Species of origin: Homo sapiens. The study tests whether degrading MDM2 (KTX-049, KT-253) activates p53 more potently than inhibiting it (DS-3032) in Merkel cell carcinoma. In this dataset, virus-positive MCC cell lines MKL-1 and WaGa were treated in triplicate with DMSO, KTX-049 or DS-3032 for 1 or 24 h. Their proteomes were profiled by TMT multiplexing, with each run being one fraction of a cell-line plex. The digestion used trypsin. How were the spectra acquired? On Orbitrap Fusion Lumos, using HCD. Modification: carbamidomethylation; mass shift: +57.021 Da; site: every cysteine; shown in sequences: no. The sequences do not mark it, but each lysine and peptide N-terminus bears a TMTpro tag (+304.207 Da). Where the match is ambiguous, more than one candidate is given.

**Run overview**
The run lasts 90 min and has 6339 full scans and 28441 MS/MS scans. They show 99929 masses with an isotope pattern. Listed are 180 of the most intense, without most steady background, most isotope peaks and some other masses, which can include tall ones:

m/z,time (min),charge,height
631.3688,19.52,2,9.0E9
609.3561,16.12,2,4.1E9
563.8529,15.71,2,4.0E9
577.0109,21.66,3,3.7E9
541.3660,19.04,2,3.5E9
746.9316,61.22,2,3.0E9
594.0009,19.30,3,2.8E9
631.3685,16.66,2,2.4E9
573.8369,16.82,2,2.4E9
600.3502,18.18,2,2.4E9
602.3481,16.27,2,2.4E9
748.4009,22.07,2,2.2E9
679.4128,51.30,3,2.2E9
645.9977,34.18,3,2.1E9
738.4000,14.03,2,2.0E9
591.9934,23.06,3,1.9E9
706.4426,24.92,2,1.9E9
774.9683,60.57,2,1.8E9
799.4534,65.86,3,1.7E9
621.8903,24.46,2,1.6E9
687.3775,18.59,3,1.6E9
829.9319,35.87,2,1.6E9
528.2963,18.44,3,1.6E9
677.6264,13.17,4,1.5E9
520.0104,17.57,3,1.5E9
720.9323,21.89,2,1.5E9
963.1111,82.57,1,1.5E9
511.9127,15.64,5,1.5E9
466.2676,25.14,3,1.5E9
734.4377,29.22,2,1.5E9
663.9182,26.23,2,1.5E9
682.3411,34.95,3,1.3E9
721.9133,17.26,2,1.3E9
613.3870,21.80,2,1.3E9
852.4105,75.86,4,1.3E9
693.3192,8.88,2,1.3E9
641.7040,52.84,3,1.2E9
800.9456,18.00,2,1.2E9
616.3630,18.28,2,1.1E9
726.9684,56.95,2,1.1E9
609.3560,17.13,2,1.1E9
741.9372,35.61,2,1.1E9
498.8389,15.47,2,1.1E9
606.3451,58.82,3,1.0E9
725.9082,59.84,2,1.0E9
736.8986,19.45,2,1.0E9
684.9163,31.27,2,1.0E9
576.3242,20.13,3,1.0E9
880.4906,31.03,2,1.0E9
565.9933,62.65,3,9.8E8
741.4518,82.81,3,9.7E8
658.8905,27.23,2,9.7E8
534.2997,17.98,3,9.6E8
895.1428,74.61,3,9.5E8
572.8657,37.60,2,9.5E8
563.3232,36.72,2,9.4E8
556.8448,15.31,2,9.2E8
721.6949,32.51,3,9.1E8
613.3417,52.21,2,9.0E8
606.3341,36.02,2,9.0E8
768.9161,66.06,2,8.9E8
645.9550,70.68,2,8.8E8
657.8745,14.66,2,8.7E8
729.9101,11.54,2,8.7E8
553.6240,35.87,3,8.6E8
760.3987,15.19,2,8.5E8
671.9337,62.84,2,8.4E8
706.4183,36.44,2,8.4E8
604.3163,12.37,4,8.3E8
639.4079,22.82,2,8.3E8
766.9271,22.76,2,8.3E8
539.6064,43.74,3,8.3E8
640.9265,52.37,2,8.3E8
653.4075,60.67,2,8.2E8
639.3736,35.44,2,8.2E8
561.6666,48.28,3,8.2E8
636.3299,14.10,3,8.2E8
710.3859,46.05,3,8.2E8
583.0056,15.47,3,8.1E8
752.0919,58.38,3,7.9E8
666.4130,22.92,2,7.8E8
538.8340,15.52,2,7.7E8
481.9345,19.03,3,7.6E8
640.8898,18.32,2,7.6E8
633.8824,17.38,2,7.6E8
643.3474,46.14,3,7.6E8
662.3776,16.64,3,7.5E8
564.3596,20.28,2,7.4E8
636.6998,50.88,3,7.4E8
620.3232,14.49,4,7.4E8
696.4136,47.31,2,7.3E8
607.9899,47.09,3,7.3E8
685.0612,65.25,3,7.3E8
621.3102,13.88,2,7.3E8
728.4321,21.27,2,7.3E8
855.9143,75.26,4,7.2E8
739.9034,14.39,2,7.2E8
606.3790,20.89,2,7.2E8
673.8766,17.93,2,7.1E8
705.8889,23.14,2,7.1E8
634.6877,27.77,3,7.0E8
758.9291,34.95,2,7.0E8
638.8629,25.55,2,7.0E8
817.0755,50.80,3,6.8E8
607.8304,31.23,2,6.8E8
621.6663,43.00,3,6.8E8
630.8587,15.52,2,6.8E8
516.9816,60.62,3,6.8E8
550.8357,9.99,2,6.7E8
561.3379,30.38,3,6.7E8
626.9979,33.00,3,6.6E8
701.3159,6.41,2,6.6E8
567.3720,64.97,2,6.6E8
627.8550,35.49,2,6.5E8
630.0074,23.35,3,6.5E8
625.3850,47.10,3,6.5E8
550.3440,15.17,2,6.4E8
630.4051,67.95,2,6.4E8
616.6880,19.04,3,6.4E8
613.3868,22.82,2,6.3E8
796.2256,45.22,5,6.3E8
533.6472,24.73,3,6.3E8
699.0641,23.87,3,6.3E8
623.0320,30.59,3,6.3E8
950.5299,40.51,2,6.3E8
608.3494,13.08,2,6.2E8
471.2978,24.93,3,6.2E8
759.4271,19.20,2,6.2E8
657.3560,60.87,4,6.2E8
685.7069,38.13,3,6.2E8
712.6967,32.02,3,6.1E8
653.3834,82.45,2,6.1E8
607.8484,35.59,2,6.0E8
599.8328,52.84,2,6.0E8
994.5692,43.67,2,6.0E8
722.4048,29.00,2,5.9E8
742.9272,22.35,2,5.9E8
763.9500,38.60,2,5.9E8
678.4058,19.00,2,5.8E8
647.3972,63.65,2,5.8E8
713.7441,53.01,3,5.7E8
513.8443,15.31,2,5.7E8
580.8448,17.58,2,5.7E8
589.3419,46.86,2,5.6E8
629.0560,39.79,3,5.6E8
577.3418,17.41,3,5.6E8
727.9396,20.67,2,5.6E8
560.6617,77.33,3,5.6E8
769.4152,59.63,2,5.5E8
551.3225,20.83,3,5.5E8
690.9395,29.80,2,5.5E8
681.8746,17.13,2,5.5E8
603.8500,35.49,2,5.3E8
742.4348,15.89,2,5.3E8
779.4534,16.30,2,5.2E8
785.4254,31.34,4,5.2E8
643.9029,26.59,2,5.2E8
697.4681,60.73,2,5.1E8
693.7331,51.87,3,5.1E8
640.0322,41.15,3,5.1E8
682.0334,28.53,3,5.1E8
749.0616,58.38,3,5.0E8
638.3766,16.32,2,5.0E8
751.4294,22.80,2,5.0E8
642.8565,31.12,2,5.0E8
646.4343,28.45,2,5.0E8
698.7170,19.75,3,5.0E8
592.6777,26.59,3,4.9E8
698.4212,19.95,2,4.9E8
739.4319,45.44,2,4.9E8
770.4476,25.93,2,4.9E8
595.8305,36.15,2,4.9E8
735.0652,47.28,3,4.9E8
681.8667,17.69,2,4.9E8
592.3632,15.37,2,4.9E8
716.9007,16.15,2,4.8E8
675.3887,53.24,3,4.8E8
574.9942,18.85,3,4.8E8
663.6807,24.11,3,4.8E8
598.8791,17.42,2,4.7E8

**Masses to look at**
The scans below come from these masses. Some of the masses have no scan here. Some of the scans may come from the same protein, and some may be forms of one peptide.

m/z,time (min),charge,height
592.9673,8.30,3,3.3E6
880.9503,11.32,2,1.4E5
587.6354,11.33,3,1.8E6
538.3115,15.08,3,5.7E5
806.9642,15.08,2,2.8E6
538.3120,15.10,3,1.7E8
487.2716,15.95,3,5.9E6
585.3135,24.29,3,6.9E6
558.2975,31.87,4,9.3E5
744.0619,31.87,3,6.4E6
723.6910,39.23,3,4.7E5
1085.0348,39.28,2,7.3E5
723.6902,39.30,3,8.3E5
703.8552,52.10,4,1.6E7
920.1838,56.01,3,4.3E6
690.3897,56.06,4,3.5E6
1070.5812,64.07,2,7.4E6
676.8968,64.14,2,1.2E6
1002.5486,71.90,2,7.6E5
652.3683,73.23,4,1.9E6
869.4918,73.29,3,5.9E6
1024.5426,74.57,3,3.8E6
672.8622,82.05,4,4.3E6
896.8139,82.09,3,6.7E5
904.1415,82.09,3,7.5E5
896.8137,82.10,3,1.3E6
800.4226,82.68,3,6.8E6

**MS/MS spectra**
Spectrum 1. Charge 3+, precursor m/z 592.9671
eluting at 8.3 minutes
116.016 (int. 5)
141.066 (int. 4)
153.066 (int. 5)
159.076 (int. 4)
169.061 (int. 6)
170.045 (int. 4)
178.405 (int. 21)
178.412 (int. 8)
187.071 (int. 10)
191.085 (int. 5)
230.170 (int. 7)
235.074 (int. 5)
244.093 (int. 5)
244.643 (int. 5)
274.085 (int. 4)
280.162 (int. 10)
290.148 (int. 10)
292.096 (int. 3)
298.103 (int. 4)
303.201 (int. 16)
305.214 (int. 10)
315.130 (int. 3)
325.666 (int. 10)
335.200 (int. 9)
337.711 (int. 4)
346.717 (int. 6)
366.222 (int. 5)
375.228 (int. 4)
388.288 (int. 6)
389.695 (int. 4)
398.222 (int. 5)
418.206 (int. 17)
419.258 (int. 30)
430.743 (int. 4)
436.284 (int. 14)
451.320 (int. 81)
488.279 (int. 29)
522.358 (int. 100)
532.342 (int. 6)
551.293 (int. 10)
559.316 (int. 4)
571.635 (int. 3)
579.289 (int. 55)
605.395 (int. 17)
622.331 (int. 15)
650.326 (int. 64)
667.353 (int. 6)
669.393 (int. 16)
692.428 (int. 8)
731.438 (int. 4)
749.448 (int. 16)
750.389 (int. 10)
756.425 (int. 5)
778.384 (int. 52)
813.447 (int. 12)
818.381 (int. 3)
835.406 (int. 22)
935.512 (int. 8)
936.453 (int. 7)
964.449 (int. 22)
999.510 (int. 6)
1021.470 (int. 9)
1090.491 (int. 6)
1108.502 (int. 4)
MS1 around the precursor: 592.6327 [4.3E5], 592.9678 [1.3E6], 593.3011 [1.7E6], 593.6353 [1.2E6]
Candidates:
#1 NCAQGEGSM(ox)AK (confident)
Source protein: (E3-independent) E2 ubiquitin-conjugating enzyme (UBE2O, Q9C0C9)
Peak labels: 451.32 -> y1 +K | 522.36 -> y2 +A | 669.39 -> y3 +M(ox) | 335.20 -> y3++ | 756.43 -> y4 +S | 813.45 -> y5 +G | 999.51 -> y7 +GE | 419.26 -> b1 +N | 579.29 -> b2 +C | 650.33 -> b3 +A | 778.38 -> b4 +Q | 835.41 -> b5 +G | 964.45 -> b6 +E | 1021.47 -> b7 +G | 1108.50 -> b8 +S | 605.40 -> y3-CH4SO | 303.20 -> y3-CH4SO++ | 692.43 -> y4-CH4SO | 749.45 -> y5-CH4SO | 398.22 -> y5-H2O++ | 935.51 -> y7-CH4SO | 818.38 -> b5-NH3 | 1090.49 -> b8-H2O | 551.29 -> a2 | 622.33 -> a3 | 750.39 -> a4 | 936.45 -> a6 | 571.64 -> prec-CH4SO+++ | 159.08 -> internal-GE-CO | 169.06 -> internal-GE-H2O | 187.07 -> internal-GE | 235.07 -> internal-SM(ox) | 244.09 -> internal-GEG | 274.09 -> internal-GSM(ox)-H2O | 292.10 -> internal-GSM(ox) | 315.13 -> internal-QGE | 305.21 -> whole tag

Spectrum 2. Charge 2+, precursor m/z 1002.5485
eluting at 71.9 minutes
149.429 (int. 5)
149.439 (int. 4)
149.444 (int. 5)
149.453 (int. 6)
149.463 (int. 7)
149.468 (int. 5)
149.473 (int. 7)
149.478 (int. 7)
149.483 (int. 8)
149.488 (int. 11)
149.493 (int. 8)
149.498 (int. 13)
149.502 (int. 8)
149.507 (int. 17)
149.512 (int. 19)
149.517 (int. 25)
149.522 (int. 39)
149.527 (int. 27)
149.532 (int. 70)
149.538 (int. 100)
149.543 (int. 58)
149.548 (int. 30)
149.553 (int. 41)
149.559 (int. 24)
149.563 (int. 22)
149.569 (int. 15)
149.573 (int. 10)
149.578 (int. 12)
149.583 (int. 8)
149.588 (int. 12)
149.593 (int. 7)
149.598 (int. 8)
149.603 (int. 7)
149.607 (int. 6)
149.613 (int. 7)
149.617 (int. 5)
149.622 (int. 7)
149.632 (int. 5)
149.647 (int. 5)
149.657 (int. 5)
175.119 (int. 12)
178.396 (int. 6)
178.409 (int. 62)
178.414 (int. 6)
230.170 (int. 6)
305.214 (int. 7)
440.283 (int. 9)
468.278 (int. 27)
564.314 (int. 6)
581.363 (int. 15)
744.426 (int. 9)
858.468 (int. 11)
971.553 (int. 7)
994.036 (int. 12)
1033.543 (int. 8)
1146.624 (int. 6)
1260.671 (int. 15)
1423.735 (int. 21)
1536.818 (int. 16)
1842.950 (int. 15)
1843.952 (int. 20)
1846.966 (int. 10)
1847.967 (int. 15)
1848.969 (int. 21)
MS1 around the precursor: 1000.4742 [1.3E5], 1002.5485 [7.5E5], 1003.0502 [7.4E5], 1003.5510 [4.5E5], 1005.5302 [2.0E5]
Candidates:
#1 YLYNLNNQIFIER (confident)
Source protein: WASH complex subunit 4 (WASHC4, Q2M389)
Peak labels: 175.12 -> y1 +R | 564.31 -> y4 +FIE | 1033.54 -> y8 | 1146.62 -> y9 +L | 1260.67 -> y10 +N | 1423.74 -> y11 +Y | 1536.82 -> y12 +L | 468.28 -> b1 +Y | 581.36 -> b2 +L | 744.43 -> b3 +Y | 858.47 -> b4 +N | 971.55 -> b5 +L | 440.28 -> a1 | 994.04 -> prec-NH3++ | 305.21 -> whole tag

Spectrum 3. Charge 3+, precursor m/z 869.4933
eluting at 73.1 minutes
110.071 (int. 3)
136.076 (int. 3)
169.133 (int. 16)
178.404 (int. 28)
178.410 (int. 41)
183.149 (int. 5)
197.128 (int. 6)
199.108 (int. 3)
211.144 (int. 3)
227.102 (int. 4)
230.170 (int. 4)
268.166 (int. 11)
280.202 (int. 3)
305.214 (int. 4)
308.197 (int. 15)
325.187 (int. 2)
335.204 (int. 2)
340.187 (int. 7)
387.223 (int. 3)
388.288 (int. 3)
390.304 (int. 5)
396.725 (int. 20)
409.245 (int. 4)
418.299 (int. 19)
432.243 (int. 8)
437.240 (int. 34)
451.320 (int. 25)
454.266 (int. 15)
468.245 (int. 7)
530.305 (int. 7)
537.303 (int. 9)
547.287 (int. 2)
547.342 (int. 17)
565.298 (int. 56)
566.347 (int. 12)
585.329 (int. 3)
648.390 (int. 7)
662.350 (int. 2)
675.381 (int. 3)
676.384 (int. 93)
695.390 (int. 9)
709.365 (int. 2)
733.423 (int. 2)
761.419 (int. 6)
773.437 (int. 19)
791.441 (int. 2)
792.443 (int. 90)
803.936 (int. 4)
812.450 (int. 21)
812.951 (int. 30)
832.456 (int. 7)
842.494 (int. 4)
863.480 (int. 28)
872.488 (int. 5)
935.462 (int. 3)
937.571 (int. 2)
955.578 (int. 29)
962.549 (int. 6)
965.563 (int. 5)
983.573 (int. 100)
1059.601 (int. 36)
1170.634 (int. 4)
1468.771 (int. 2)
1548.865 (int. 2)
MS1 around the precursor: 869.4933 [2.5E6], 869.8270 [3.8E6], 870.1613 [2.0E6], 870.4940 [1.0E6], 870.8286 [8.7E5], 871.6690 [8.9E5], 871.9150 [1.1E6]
Candidates:
#1 IEEPPIPPLEQPVAPEDK (confident)
Source protein: (E3-independent) E2 ubiquitin-conjugating enzyme (UBE2O, Q9C0C9)
Peak labels: 451.32 -> y1 +K | 566.35 -> y2 +D | 695.39 -> y3 +E | 792.44 -> y4 +P | 396.73 -> y4++ | 863.48 -> y5 +A | 432.24 -> y5++ | 962.55 -> y6 +V | 1059.60 -> y7 +P | 530.31 -> y7++ | 812.45 -> y12++ | 418.30 -> b1 +I | 547.34 -> b2 +E | 676.38 -> b3 +E | 773.44 -> b4 +P | 983.57 -> b6 +PI | 1170.63 -> y8-NH3 | 585.33 -> y8-H2O++ | 803.94 -> y12-NH3++ | 965.56 -> b6-H2O | 390.30 -> a1 | 648.39 -> a3 | 955.58 -> a6 | 169.13 -> internal-PV-CO | 183.15 -> internal-PI-CO | 197.13 -> internal-PV | 199.11 -> internal-EP-CO | 211.14 -> internal-PI | 227.10 -> internal-EP | 268.17 -> internal-PVA | 308.20 -> internal-PPI | 325.19 -> internal-QPV | 340.19 -> internal-PLE | 437.24 -> internal-EPPI | 468.25 -> internal-PLEQ | 565.30 -> internal-PPLEQ | 662.35 -> internal-PPLEQP | 305.21 -> whole tag | 812.95 -> y12++ isotope

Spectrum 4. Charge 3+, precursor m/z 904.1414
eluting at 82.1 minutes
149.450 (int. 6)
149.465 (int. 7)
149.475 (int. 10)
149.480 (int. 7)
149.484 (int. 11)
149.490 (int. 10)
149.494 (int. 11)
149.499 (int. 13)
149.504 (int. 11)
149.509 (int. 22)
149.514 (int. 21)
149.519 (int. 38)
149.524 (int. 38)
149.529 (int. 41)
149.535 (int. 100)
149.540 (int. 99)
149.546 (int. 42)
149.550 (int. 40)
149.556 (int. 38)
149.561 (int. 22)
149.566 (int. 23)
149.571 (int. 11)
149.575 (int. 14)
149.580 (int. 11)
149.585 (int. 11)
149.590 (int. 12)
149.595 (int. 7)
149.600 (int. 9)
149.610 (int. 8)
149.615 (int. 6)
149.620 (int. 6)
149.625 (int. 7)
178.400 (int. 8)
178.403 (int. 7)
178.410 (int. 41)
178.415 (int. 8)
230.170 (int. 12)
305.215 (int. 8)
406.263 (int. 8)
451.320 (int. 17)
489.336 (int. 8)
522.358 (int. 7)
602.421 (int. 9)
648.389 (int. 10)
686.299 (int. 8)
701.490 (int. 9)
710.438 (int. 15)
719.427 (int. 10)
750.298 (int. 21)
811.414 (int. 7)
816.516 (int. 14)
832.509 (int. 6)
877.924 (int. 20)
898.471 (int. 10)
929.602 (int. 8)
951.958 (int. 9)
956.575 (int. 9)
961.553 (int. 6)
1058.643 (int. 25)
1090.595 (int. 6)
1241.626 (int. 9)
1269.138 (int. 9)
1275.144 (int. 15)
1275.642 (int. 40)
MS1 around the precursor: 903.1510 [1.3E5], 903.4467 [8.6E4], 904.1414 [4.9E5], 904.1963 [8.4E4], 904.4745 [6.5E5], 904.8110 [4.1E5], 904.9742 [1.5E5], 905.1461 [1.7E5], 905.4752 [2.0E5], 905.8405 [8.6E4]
Candidates:
#1 TLEALEEGGGELNDFVSTAK with a sodium ion in place of a proton (+21.982 Da) (unlocalised) (tentative)
Source protein: Protein strawberry notch homolog 1 (SBNO1, A3KN83), if the peptide is right
Peak labels: 451.32 -> y1 +K | 522.36 -> y2 +A | 710.44 -> y4 +ST | 956.58 -> y6 +FV | 406.26 -> b1 +T | 648.39 -> b3 +LE | 719.43 -> b4 +A | 832.51 -> b5 +L | 961.55 -> b6 +E | 1090.60 -> b7 +E | 898.47 -> prec-NH3+++ | 305.22 -> whole tag

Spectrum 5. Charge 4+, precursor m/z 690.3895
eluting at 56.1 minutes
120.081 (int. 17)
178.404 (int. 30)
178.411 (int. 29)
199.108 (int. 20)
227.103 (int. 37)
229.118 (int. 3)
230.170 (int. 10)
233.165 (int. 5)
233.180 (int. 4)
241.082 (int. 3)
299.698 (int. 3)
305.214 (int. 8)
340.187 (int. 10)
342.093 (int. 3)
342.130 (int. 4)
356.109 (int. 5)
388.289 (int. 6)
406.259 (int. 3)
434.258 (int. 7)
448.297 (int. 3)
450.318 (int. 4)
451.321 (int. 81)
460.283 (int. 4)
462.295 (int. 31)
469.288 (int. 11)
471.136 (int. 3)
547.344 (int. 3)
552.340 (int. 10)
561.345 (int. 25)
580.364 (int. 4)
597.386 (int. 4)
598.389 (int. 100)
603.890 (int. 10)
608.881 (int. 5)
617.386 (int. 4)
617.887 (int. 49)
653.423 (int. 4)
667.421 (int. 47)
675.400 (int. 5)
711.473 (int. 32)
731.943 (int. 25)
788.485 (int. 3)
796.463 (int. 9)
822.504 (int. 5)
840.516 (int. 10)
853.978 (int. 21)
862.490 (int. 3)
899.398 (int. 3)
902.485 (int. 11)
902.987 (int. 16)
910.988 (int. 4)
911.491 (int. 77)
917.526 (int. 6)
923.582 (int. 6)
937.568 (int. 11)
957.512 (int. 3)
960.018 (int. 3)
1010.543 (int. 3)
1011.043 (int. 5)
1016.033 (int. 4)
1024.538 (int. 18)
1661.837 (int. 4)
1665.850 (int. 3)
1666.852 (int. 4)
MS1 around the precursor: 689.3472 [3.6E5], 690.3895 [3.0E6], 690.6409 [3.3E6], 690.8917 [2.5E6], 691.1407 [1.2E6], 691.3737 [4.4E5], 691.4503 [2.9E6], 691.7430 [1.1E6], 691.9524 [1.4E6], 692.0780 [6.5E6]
Candidates:
#1 EGKPTIVEEDDPELFK (confident)
Source protein: DnaJ homolog subfamily C member 8 (DNAJC8, O75937)
Peak labels: 451.32 -> y1 +K | 598.39 -> y2 +F | 299.70 -> y2++ | 711.47 -> y3 +L | 840.52 -> y4 +E | 937.57 -> y5 +P | 469.29 -> y5++ | 434.26 -> b1 +E | 923.58 -> b3 +GK | 462.30 -> b3++ | 561.35 -> b5++ +PT | 617.89 -> b6++ +I | 667.42 -> b7++ +V | 731.94 -> b8++ +E | 796.46 -> b9++ +E | 853.98 -> b10++ +D | 911.49 -> b11++ +D | 960.02 -> b12++ +P | 1024.54 -> b13++ +E | 822.50 -> y4-H2O | 460.28 -> y5-H2O++ | 552.34 -> b5-H2O++ | 608.88 -> b6-H2O++ | 902.49 -> b11-H2O++ | 1016.03 -> b13-NH3++ | 406.26 -> a1 | 199.11 -> internal-PT | 227.10 -> internal-PE | 229.12 -> internal-VE | 340.19 -> internal-PEL | 342.13 -> internal-DPE | 120.08 -> Imm-F | 305.21 -> whole tag | 902.99 -> b11-H2O++ isotope

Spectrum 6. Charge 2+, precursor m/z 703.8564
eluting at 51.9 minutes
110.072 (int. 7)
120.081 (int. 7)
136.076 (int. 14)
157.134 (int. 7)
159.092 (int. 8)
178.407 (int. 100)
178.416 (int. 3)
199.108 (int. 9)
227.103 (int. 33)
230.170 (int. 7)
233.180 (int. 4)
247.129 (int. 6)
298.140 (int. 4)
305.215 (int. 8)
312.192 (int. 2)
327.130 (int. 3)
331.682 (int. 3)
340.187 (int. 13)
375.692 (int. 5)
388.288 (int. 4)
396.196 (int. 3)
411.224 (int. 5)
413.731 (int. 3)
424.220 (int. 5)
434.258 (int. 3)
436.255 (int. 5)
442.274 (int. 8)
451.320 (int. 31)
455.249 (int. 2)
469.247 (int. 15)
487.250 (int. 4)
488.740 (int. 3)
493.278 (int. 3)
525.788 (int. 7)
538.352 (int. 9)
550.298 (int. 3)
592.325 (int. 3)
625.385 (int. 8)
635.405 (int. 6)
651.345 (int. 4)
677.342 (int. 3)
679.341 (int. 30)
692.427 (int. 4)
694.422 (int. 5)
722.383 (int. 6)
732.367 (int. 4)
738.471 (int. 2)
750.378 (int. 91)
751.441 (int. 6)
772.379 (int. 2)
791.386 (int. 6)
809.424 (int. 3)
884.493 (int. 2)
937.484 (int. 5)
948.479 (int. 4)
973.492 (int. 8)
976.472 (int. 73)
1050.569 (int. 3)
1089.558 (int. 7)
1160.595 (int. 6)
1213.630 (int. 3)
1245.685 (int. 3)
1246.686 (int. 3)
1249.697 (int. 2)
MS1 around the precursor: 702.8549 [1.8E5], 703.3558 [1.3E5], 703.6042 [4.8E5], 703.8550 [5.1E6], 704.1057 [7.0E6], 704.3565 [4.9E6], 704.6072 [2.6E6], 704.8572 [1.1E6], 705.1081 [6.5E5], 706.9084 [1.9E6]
Candidates: no peptide assigned

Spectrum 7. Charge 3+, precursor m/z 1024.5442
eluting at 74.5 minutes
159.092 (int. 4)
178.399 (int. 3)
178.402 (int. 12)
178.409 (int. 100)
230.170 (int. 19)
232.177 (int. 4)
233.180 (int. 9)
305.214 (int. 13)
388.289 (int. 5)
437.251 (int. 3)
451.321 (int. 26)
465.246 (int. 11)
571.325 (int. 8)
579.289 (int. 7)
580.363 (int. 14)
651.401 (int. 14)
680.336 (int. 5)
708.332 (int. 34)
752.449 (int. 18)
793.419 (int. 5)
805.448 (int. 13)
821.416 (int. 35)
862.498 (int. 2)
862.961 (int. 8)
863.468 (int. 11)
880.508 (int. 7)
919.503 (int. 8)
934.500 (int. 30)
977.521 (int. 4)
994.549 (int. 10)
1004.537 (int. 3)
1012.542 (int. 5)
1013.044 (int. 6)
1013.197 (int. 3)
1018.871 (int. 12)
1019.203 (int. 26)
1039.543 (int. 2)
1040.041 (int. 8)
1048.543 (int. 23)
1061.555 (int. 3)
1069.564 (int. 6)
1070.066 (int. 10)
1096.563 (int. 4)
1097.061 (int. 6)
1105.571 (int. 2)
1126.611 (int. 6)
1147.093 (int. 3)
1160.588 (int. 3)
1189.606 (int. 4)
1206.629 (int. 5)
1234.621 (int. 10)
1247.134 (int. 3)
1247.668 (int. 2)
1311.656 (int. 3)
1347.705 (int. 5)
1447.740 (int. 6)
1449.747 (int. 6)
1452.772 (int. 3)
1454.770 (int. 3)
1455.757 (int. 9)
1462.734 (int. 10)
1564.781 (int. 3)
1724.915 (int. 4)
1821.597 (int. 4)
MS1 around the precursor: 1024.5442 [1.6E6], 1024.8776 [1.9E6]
Candidates: no confident match

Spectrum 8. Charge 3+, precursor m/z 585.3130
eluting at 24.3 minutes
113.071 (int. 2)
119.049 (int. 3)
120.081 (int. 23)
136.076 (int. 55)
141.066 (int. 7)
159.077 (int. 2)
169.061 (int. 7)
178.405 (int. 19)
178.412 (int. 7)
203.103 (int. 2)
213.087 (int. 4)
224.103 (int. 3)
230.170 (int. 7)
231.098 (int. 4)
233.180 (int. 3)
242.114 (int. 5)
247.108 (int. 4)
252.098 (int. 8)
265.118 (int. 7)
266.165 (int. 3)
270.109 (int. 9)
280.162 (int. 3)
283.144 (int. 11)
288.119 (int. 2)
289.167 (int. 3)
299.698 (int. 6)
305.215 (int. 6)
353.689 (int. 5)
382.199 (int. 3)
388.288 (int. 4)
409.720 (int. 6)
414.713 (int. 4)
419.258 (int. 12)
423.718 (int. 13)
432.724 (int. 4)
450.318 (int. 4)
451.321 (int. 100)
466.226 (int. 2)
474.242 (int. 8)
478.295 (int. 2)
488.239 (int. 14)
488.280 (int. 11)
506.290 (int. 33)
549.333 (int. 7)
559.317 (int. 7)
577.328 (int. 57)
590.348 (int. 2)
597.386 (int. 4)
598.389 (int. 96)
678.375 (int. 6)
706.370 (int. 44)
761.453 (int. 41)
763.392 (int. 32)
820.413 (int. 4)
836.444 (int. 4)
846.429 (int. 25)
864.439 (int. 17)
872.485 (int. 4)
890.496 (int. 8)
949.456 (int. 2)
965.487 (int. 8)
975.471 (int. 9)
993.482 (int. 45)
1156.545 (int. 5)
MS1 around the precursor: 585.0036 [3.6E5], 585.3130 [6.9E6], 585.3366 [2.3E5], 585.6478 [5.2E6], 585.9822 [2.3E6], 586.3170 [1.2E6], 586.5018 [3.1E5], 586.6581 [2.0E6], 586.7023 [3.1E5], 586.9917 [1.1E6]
Candidates:
#1 NSAEGTEYFK (confident)
Source protein: WASH complex subunit 4 (WASHC4, Q2M389)
Peak labels: 451.32 -> y1 +K | 598.39 -> y2 +F | 299.70 -> y2++ | 761.45 -> y3 +Y | 890.50 -> y4 +E | 419.26 -> b1 +N | 506.29 -> b2 +S | 577.33 -> b3 +A | 706.37 -> b4 +E | 763.39 -> b5 +G | 864.44 -> b6 +T | 993.48 -> b7 +E | 1156.55 -> b8 +Y | 872.49 -> y4-H2O | 488.28 -> b2-H2O | 559.32 -> b3-H2O | 846.43 -> b6-H2O | 975.47 -> b7-H2O | 478.30 -> a2 | 549.33 -> a3 | 678.38 -> a4 | 836.44 -> a6 | 965.49 -> a7 | 141.07 -> internal-SA-H2O | 159.08 -> internal-SA | 203.10 -> internal-TE-CO | 213.09 -> internal-TE-H2O | 231.10 -> internal-TE | 270.11 -> internal-SAE-H2O | 288.12 -> internal-SAE | 120.08 -> Imm-F | 136.08 -> Imm-Y | 305.22 -> whole tag

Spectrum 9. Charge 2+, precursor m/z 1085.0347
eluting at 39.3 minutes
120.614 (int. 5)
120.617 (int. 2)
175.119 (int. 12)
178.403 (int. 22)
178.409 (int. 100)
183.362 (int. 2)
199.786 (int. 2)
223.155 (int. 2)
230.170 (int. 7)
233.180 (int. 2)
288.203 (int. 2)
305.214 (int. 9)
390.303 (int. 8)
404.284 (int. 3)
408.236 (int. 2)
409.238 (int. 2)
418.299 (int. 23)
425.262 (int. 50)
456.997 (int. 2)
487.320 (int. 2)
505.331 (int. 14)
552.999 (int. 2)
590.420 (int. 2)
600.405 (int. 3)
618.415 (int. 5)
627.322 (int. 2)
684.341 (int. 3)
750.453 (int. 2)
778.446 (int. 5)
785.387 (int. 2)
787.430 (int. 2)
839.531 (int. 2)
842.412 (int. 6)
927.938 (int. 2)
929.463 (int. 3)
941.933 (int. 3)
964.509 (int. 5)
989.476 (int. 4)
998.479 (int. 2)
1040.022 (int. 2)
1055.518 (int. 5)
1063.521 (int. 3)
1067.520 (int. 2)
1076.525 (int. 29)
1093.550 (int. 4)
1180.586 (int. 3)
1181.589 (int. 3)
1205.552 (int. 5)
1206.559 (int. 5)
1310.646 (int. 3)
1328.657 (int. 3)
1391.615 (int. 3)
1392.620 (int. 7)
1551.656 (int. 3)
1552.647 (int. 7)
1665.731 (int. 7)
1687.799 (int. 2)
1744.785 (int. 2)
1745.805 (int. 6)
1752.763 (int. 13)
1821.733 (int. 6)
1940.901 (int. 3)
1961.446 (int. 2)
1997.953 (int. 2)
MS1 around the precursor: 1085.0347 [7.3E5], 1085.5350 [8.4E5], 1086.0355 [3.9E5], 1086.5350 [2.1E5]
Candidates:
#1 LSLCGEESFGTGSDHIR (confident)
Source protein: Phosphoglucomutase-1 (PGM1, P36871)
Peak labels: 175.12 -> y1 +R | 288.20 -> y2 +I | 425.26 -> y3 +H | 627.32 -> y5 +SD | 684.34 -> y6 +G | 785.39 -> y7 +T | 842.41 -> y8 +G | 989.48 -> y9 +F | 1205.55 -> y11 +ES | 1391.62 -> y13 +GE | 1551.66 -> y14 +C | 418.30 -> b1 +L | 505.33 -> b2 +S | 618.42 -> b3 +L | 778.45 -> b4 +C | 964.51 -> b6 +GE | 1093.55 -> b7 +E | 1180.59 -> b8 +S | 408.24 -> y3-NH3 | 487.32 -> b2-H2O | 600.41 -> b3-H2O | 390.30 -> a1 | 590.42 -> a3 | 750.45 -> a4 | 305.21 -> whole tag | 1181.59 -> b8 isotope | 1206.56 -> y11 isotope

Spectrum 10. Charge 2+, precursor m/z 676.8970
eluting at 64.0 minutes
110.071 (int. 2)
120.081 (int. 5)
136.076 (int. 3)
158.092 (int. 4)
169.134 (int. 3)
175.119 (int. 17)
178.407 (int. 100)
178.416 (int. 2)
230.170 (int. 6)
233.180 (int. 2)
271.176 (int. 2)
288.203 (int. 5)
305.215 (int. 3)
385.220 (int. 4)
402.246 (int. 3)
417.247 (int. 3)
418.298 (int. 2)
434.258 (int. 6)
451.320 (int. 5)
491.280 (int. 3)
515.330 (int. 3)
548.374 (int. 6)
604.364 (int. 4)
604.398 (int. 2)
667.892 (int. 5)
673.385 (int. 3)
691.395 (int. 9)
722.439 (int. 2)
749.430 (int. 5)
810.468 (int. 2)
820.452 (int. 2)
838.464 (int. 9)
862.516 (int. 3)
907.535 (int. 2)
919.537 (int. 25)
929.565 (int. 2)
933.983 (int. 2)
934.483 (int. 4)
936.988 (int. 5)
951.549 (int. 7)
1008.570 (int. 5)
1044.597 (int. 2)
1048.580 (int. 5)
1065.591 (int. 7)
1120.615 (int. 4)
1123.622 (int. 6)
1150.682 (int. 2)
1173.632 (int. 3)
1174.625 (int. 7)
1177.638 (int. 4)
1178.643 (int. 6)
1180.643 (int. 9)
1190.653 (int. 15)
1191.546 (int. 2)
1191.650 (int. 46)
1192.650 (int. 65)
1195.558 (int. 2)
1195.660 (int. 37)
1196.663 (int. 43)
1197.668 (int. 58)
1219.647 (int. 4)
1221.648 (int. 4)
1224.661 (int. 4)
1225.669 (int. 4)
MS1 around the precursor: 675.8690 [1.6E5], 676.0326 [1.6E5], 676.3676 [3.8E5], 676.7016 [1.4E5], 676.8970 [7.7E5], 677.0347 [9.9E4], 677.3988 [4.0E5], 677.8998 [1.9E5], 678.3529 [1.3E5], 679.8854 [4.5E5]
Candidates:
#1 EGLSFLGGLR (confident)
Source protein: Rab11 family-interacting protein 1 (RAB11FIP1, Q6WKZ4)
Peak labels: 175.12 -> y1 +R | 288.20 -> y2 +L | 402.25 -> y4 +GG | 515.33 -> y5 +L | 749.43 -> y7 +SF | 862.52 -> y8 +L | 919.54 -> y9 +G | 434.26 -> b1 +E | 491.28 -> b2 +G | 604.36 -> b3 +L | 691.40 -> b4 +S | 838.46 -> b5 +F | 951.55 -> b6 +L | 1008.57 -> b7 +G | 1065.59 -> b8 +G | 158.09 -> y1-NH3 | 271.18 -> y2-NH3 | 385.22 -> y4-NH3 | 673.39 -> b4-H2O | 820.45 -> b5-H2O | 810.47 -> a5 | 667.89 -> prec-H2O++ | 120.08 -> Imm-F | 305.22 -> whole tag

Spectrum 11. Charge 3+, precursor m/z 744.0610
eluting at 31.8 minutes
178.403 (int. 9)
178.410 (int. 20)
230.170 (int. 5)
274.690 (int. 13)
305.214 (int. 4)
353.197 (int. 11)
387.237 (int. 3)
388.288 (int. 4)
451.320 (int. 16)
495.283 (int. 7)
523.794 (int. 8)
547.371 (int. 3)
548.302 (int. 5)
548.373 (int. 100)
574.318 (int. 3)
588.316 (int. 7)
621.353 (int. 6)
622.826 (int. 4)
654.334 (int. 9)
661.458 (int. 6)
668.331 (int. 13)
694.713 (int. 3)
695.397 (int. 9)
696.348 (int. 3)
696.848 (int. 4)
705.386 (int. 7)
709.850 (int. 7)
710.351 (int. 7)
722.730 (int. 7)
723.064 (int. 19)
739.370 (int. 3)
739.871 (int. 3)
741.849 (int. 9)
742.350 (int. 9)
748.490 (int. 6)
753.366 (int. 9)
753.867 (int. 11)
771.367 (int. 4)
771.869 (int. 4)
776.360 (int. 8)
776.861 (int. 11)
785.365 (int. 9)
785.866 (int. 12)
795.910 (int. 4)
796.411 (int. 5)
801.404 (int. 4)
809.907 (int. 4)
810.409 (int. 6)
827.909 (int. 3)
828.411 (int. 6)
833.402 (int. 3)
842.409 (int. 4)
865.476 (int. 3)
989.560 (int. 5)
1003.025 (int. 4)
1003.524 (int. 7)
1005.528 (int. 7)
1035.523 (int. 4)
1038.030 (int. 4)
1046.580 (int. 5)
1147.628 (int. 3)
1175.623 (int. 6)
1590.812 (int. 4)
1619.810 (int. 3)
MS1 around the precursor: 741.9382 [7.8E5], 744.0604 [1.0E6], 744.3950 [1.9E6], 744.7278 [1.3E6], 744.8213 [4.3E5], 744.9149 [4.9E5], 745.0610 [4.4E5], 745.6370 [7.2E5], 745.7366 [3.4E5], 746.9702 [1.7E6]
Candidates:
#1 REDVLEECM(ox)SLPK (confident)
Source protein: mRNA export factor GLE1 (GLE1, Q53GS7)
Peak labels: 451.32 -> y1 +K | 548.37 -> y2 +P | 274.69 -> y2++ | 661.46 -> y3 +L | 748.49 -> y4 +S | 705.39 -> b3 +RED | 353.20 -> b3++ | 1046.58 -> b6 +VLE | 523.79 -> b6++ | 1175.62 -> b7 +E | 588.32 -> b7++ | 668.33 -> b8++ +C | 741.85 -> b9++ +M(ox) | 785.37 -> b10++ +S | 776.36 -> b10-H2O++ | 1147.63 -> a7 | 722.73 -> prec-CH4SO+++ | 305.21 -> whole tag | 742.35 -> b9++ isotope | 776.86 -> b10-H2O++ isotope | 785.87 -> b10++ isotope

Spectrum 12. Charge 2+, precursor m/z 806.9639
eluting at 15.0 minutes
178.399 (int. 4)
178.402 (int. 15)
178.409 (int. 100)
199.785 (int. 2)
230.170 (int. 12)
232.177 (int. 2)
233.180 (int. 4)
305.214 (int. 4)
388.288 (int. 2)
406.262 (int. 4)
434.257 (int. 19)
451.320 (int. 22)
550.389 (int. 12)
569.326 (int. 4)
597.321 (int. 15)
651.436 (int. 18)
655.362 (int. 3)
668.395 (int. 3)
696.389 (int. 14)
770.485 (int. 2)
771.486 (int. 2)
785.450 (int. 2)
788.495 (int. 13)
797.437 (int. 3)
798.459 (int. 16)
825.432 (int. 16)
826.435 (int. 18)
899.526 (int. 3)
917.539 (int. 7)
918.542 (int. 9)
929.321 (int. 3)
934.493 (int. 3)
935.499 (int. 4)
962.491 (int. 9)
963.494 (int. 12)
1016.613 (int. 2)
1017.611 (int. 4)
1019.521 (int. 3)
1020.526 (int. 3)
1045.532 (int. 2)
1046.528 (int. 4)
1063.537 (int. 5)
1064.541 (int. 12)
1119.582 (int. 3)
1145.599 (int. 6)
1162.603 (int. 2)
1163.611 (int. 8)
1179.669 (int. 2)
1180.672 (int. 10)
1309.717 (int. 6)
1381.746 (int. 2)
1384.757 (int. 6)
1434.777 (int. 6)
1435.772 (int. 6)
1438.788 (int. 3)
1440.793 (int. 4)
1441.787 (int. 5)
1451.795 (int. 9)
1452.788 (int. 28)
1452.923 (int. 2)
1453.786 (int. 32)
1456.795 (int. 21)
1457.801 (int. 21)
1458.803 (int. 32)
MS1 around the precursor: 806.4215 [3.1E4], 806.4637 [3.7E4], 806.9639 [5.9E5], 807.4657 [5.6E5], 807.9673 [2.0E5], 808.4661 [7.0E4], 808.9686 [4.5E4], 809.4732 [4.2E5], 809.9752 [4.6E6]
Candidates:
#1 EYVEHTVK (confident)
Source protein: DnaJ homolog subfamily C member 8 (DNAJC8, O75937)
Peak labels: 451.32 -> y1 +K | 550.39 -> y2 +V | 651.44 -> y3 +T | 788.50 -> y4 +H | 917.54 -> y5 +E | 1016.61 -> y6 +V | 1179.67 -> y7 +Y | 434.26 -> b1 +E | 597.32 -> b2 +Y | 696.39 -> b3 +V | 825.43 -> b4 +E | 962.49 -> b5 +H | 1063.54 -> b6 +T | 1162.60 -> b7 +V | 770.49 -> y4-H2O | 899.53 -> y5-H2O | 1045.53 -> b6-H2O | 406.26 -> a1 | 569.33 -> a2 | 668.40 -> a3 | 797.44 -> a4 | 934.49 -> a5 | 305.21 -> whole tag | 771.49 -> y4-H2O isotope

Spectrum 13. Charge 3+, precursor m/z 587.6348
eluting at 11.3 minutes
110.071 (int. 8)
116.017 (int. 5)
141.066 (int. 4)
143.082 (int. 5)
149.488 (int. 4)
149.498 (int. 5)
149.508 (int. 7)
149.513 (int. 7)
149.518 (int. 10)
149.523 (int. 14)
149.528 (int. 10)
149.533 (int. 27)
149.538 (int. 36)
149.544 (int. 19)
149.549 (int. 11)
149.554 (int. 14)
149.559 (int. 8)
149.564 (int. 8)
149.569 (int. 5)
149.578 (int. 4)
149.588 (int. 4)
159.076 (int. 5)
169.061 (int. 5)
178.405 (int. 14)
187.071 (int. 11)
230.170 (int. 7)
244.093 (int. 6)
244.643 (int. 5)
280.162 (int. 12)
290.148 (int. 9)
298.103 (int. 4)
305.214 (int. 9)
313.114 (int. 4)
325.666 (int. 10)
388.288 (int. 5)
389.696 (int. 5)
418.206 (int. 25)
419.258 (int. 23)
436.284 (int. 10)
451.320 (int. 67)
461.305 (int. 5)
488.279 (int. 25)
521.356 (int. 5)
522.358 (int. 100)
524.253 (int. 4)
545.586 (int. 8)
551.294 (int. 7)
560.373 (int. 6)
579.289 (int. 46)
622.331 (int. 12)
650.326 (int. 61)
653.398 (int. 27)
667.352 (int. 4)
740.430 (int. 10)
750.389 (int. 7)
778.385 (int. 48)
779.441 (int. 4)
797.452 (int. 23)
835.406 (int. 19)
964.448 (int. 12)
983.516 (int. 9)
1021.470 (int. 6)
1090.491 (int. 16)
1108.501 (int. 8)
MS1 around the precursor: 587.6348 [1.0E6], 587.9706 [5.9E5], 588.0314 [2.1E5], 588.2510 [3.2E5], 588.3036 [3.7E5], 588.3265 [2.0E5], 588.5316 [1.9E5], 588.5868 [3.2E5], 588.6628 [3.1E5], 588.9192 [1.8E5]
Relative to scan 1, the neutral mass is about 16.00 Da lighter. Recurring here: that scan's b3, b4, b5, b6, b7, b8, y1 and y2. Moved by the same mass: that scan's y3 to 653.40, y4 to 740.43, y5 to 797.45, y7 to 983.52.
Candidates:
#1 NCAQGEGSMAK (confident)
Source protein: (E3-independent) E2 ubiquitin-conjugating enzyme (UBE2O, Q9C0C9)
Peak labels: 451.32 -> y1 +K | 522.36 -> y2 +A | 653.40 -> y3 +M | 740.43 -> y4 +S | 797.45 -> y5 +G | 983.52 -> y7 +GE | 419.26 -> b1 +N | 579.29 -> b2 +C | 650.33 -> b3 +A | 778.39 -> b4 +Q | 835.41 -> b5 +G | 964.45 -> b6 +E | 1021.47 -> b7 +G | 1108.50 -> b8 +S | 779.44 -> y5-H2O | 1090.49 -> b8-H2O | 551.29 -> a2 | 622.33 -> a3 | 750.39 -> a4 | 159.08 -> internal-GE-CO | 169.06 -> internal-GE-H2O | 187.07 -> internal-GE | 244.09 -> internal-GEG | 305.21 -> whole tag

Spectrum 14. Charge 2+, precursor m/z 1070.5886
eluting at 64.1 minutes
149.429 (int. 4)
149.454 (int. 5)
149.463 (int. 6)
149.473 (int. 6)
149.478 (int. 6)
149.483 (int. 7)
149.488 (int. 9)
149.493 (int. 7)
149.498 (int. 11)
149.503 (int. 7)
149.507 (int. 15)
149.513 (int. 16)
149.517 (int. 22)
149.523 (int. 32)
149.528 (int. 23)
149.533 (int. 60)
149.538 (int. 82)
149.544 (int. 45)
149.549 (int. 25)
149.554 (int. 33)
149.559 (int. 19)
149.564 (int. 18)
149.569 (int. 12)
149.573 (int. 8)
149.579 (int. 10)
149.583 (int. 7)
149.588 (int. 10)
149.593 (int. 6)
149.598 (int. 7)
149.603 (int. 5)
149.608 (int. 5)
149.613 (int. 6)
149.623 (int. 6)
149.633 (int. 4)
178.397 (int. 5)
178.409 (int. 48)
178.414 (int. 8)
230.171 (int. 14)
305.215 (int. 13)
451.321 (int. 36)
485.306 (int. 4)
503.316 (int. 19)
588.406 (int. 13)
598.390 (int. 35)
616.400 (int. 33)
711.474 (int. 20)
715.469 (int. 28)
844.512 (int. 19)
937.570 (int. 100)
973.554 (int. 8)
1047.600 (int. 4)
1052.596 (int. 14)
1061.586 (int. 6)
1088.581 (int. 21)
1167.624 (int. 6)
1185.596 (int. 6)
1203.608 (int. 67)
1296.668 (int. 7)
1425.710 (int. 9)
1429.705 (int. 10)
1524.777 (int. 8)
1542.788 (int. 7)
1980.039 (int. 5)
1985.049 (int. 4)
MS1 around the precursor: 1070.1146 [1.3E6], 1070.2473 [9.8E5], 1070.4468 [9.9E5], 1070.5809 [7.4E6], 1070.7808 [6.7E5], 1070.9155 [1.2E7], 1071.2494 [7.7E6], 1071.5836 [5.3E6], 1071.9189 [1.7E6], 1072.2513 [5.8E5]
Compared with scan 5, the neutral mass is about 618.37 Da lighter. Shared peaks include scan 5's y1, y2, y3 and y5.
Candidates:
#1 PTIVEEDDPELFK (confident)
Source protein: DnaJ homolog subfamily C member 8 (DNAJC8, O75937)
Peak labels: 451.32 -> y1 +K | 598.39 -> y2 +F | 711.47 -> y3 +L | 937.57 -> y5 +PE | 1052.60 -> y6 +D | 1167.62 -> y7 +D | 1296.67 -> y8 +E | 1425.71 -> y9 +E | 1524.78 -> y10 +V | 503.32 -> b2 +PT | 616.40 -> b3 +I | 715.47 -> b4 +V | 844.51 -> b5 +E | 973.55 -> b6 +E | 1088.58 -> b7 +D | 1203.61 -> b8 +D | 1429.71 -> b10 +PE | 1542.79 -> b11 +L | 485.31 -> b2-H2O | 1185.60 -> b8-H2O | 588.41 -> a3 | 1061.59 -> prec-H2O++ | 305.22 -> whole tag

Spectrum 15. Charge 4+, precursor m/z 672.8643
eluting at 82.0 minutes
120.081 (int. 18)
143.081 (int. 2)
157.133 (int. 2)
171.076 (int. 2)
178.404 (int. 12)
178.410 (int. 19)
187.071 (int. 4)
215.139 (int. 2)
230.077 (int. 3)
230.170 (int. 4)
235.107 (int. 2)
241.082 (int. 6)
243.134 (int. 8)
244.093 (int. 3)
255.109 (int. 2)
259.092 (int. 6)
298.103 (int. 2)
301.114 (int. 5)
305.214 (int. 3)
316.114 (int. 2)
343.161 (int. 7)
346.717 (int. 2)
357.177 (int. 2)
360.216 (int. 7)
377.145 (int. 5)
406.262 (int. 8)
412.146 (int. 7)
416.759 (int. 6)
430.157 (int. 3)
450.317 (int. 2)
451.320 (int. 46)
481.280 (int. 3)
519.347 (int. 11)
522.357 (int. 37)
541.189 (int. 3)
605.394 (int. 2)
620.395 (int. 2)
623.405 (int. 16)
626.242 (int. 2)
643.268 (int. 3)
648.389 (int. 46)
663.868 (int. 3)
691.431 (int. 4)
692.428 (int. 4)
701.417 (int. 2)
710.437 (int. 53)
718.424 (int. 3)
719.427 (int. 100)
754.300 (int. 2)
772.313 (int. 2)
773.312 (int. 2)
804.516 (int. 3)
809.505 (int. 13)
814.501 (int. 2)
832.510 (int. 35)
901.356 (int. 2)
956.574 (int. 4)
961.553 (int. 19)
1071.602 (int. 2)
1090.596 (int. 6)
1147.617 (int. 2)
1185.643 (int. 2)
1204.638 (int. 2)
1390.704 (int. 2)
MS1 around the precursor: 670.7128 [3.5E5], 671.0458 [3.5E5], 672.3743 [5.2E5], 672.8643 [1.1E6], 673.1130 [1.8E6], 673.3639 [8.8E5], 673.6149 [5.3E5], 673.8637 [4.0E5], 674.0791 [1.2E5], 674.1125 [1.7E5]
Candidates:
#1 TLEALEEGGGELNDFVSTAK (confident)
Source protein: Protein strawberry notch homolog 1 (SBNO1, A3KN83)
Peak labels: 451.32 -> y1 +K | 522.36 -> y2 +A | 623.41 -> y3 +T | 710.44 -> y4 +S | 809.51 -> y5 +V | 956.57 -> y6 +F | 1071.60 -> y7 +D | 1185.64 -> y8 +N | 406.26 -> b1 +T | 519.35 -> b2 +L | 648.39 -> b3 +E | 719.43 -> b4 +A | 832.51 -> b5 +L | 961.55 -> b6 +E | 1090.60 -> b7 +E | 1147.62 -> b8 +G | 1204.64 -> b9 +G | 1390.70 -> b11 +GE | 605.39 -> y3-H2O | 692.43 -> y4-H2O | 346.72 -> y4-H2O++ | 701.42 -> b4-H2O | 814.50 -> b5-H2O | 620.40 -> a3 | 691.43 -> a4 | 804.52 -> a5 | 187.07 -> internal-EG | 215.14 -> internal-LE-CO | 230.08 -> internal-ND | 241.08 -> internal-EE-H2O | 243.13 -> internal-LE | 244.09 -> internal-EGG | 259.09 -> internal-EE | 298.10 -> internal-EEG-H2O | 301.11 -> internal-EGGG | 316.11 -> internal-EEG | 343.16 -> internal-LND | 357.18 -> internal-ELN | 377.15 -> internal-NDF | 120.08 -> Imm-F | 305.21 -> whole tag

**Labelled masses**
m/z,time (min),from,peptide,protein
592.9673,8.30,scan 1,NCAQGEGSM(ox)AK,UBE2O
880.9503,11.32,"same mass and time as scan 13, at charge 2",NCAQGEGSMAK,UBE2O
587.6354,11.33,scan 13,NCAQGEGSMAK,UBE2O
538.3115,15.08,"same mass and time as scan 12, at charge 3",EYVEHTVK,DNAJC8
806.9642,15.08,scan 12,EYVEHTVK,DNAJC8
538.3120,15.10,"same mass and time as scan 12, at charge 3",EYVEHTVK,DNAJC8
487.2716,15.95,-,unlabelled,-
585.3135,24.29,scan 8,NSAEGTEYFK,WASHC4
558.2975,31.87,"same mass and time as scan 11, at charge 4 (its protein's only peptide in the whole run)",REDVLEECM(ox)SLPK,GLE1 (rests on one peptide)
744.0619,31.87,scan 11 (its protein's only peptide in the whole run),REDVLEECM(ox)SLPK,GLE1 (rests on one peptide)
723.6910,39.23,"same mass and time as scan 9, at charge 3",LSLCGEESFGTGSDHIR,PGM1
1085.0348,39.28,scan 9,LSLCGEESFGTGSDHIR,PGM1
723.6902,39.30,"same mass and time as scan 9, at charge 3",LSLCGEESFGTGSDHIR,PGM1
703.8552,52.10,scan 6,unlabelled,-
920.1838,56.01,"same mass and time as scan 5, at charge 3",EGKPTIVEEDDPELFK,DNAJC8
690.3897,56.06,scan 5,EGKPTIVEEDDPELFK,DNAJC8
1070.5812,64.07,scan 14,PTIVEEDDPELFK,DNAJC8
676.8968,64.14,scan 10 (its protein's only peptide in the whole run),EGLSFLGGLR,RAB11FIP1 (rests on one peptide)
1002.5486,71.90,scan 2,YLYNLNNQIFIER,WASHC4
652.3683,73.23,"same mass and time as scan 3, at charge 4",IEEPPIPPLEQPVAPEDK,UBE2O
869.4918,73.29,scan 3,IEEPPIPPLEQPVAPEDK,UBE2O
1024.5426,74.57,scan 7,unlabelled,-
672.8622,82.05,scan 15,TLEALEEGGGELNDFVSTAK,SBNO1
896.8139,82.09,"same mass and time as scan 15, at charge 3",TLEALEEGGGELNDFVSTAK,SBNO1
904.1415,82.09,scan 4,"TLEALEEGGGELNDFVSTAK plus a sodium ion in place of a proton (+21.982 Da), site not determined (only a guess)","SBNO1, if the peptide is right"
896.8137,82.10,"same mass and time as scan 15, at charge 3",TLEALEEGGGELNDFVSTAK,SBNO1
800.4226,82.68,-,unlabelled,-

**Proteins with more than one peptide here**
- Scans 1, 3 and 13: 2 peptides of (E3-independent) E2 ubiquitin-conjugating enzyme (UBE2O, Q9C0C9). These scans cover residues 374-384 and 755-772 of its 1292 residues.
- Scans 2 and 8: 2 peptides of WASH complex subunit 4 (WASHC4, Q2M389). These scans cover residues 796-808 and 983-992 of its 1173 residues.
- Scans 5, 12 and 14: 3 peptides of DnaJ homolog subfamily C member 8 (DNAJC8, O75937). These scans cover residues 128-135 and 144-159 of its 253 residues.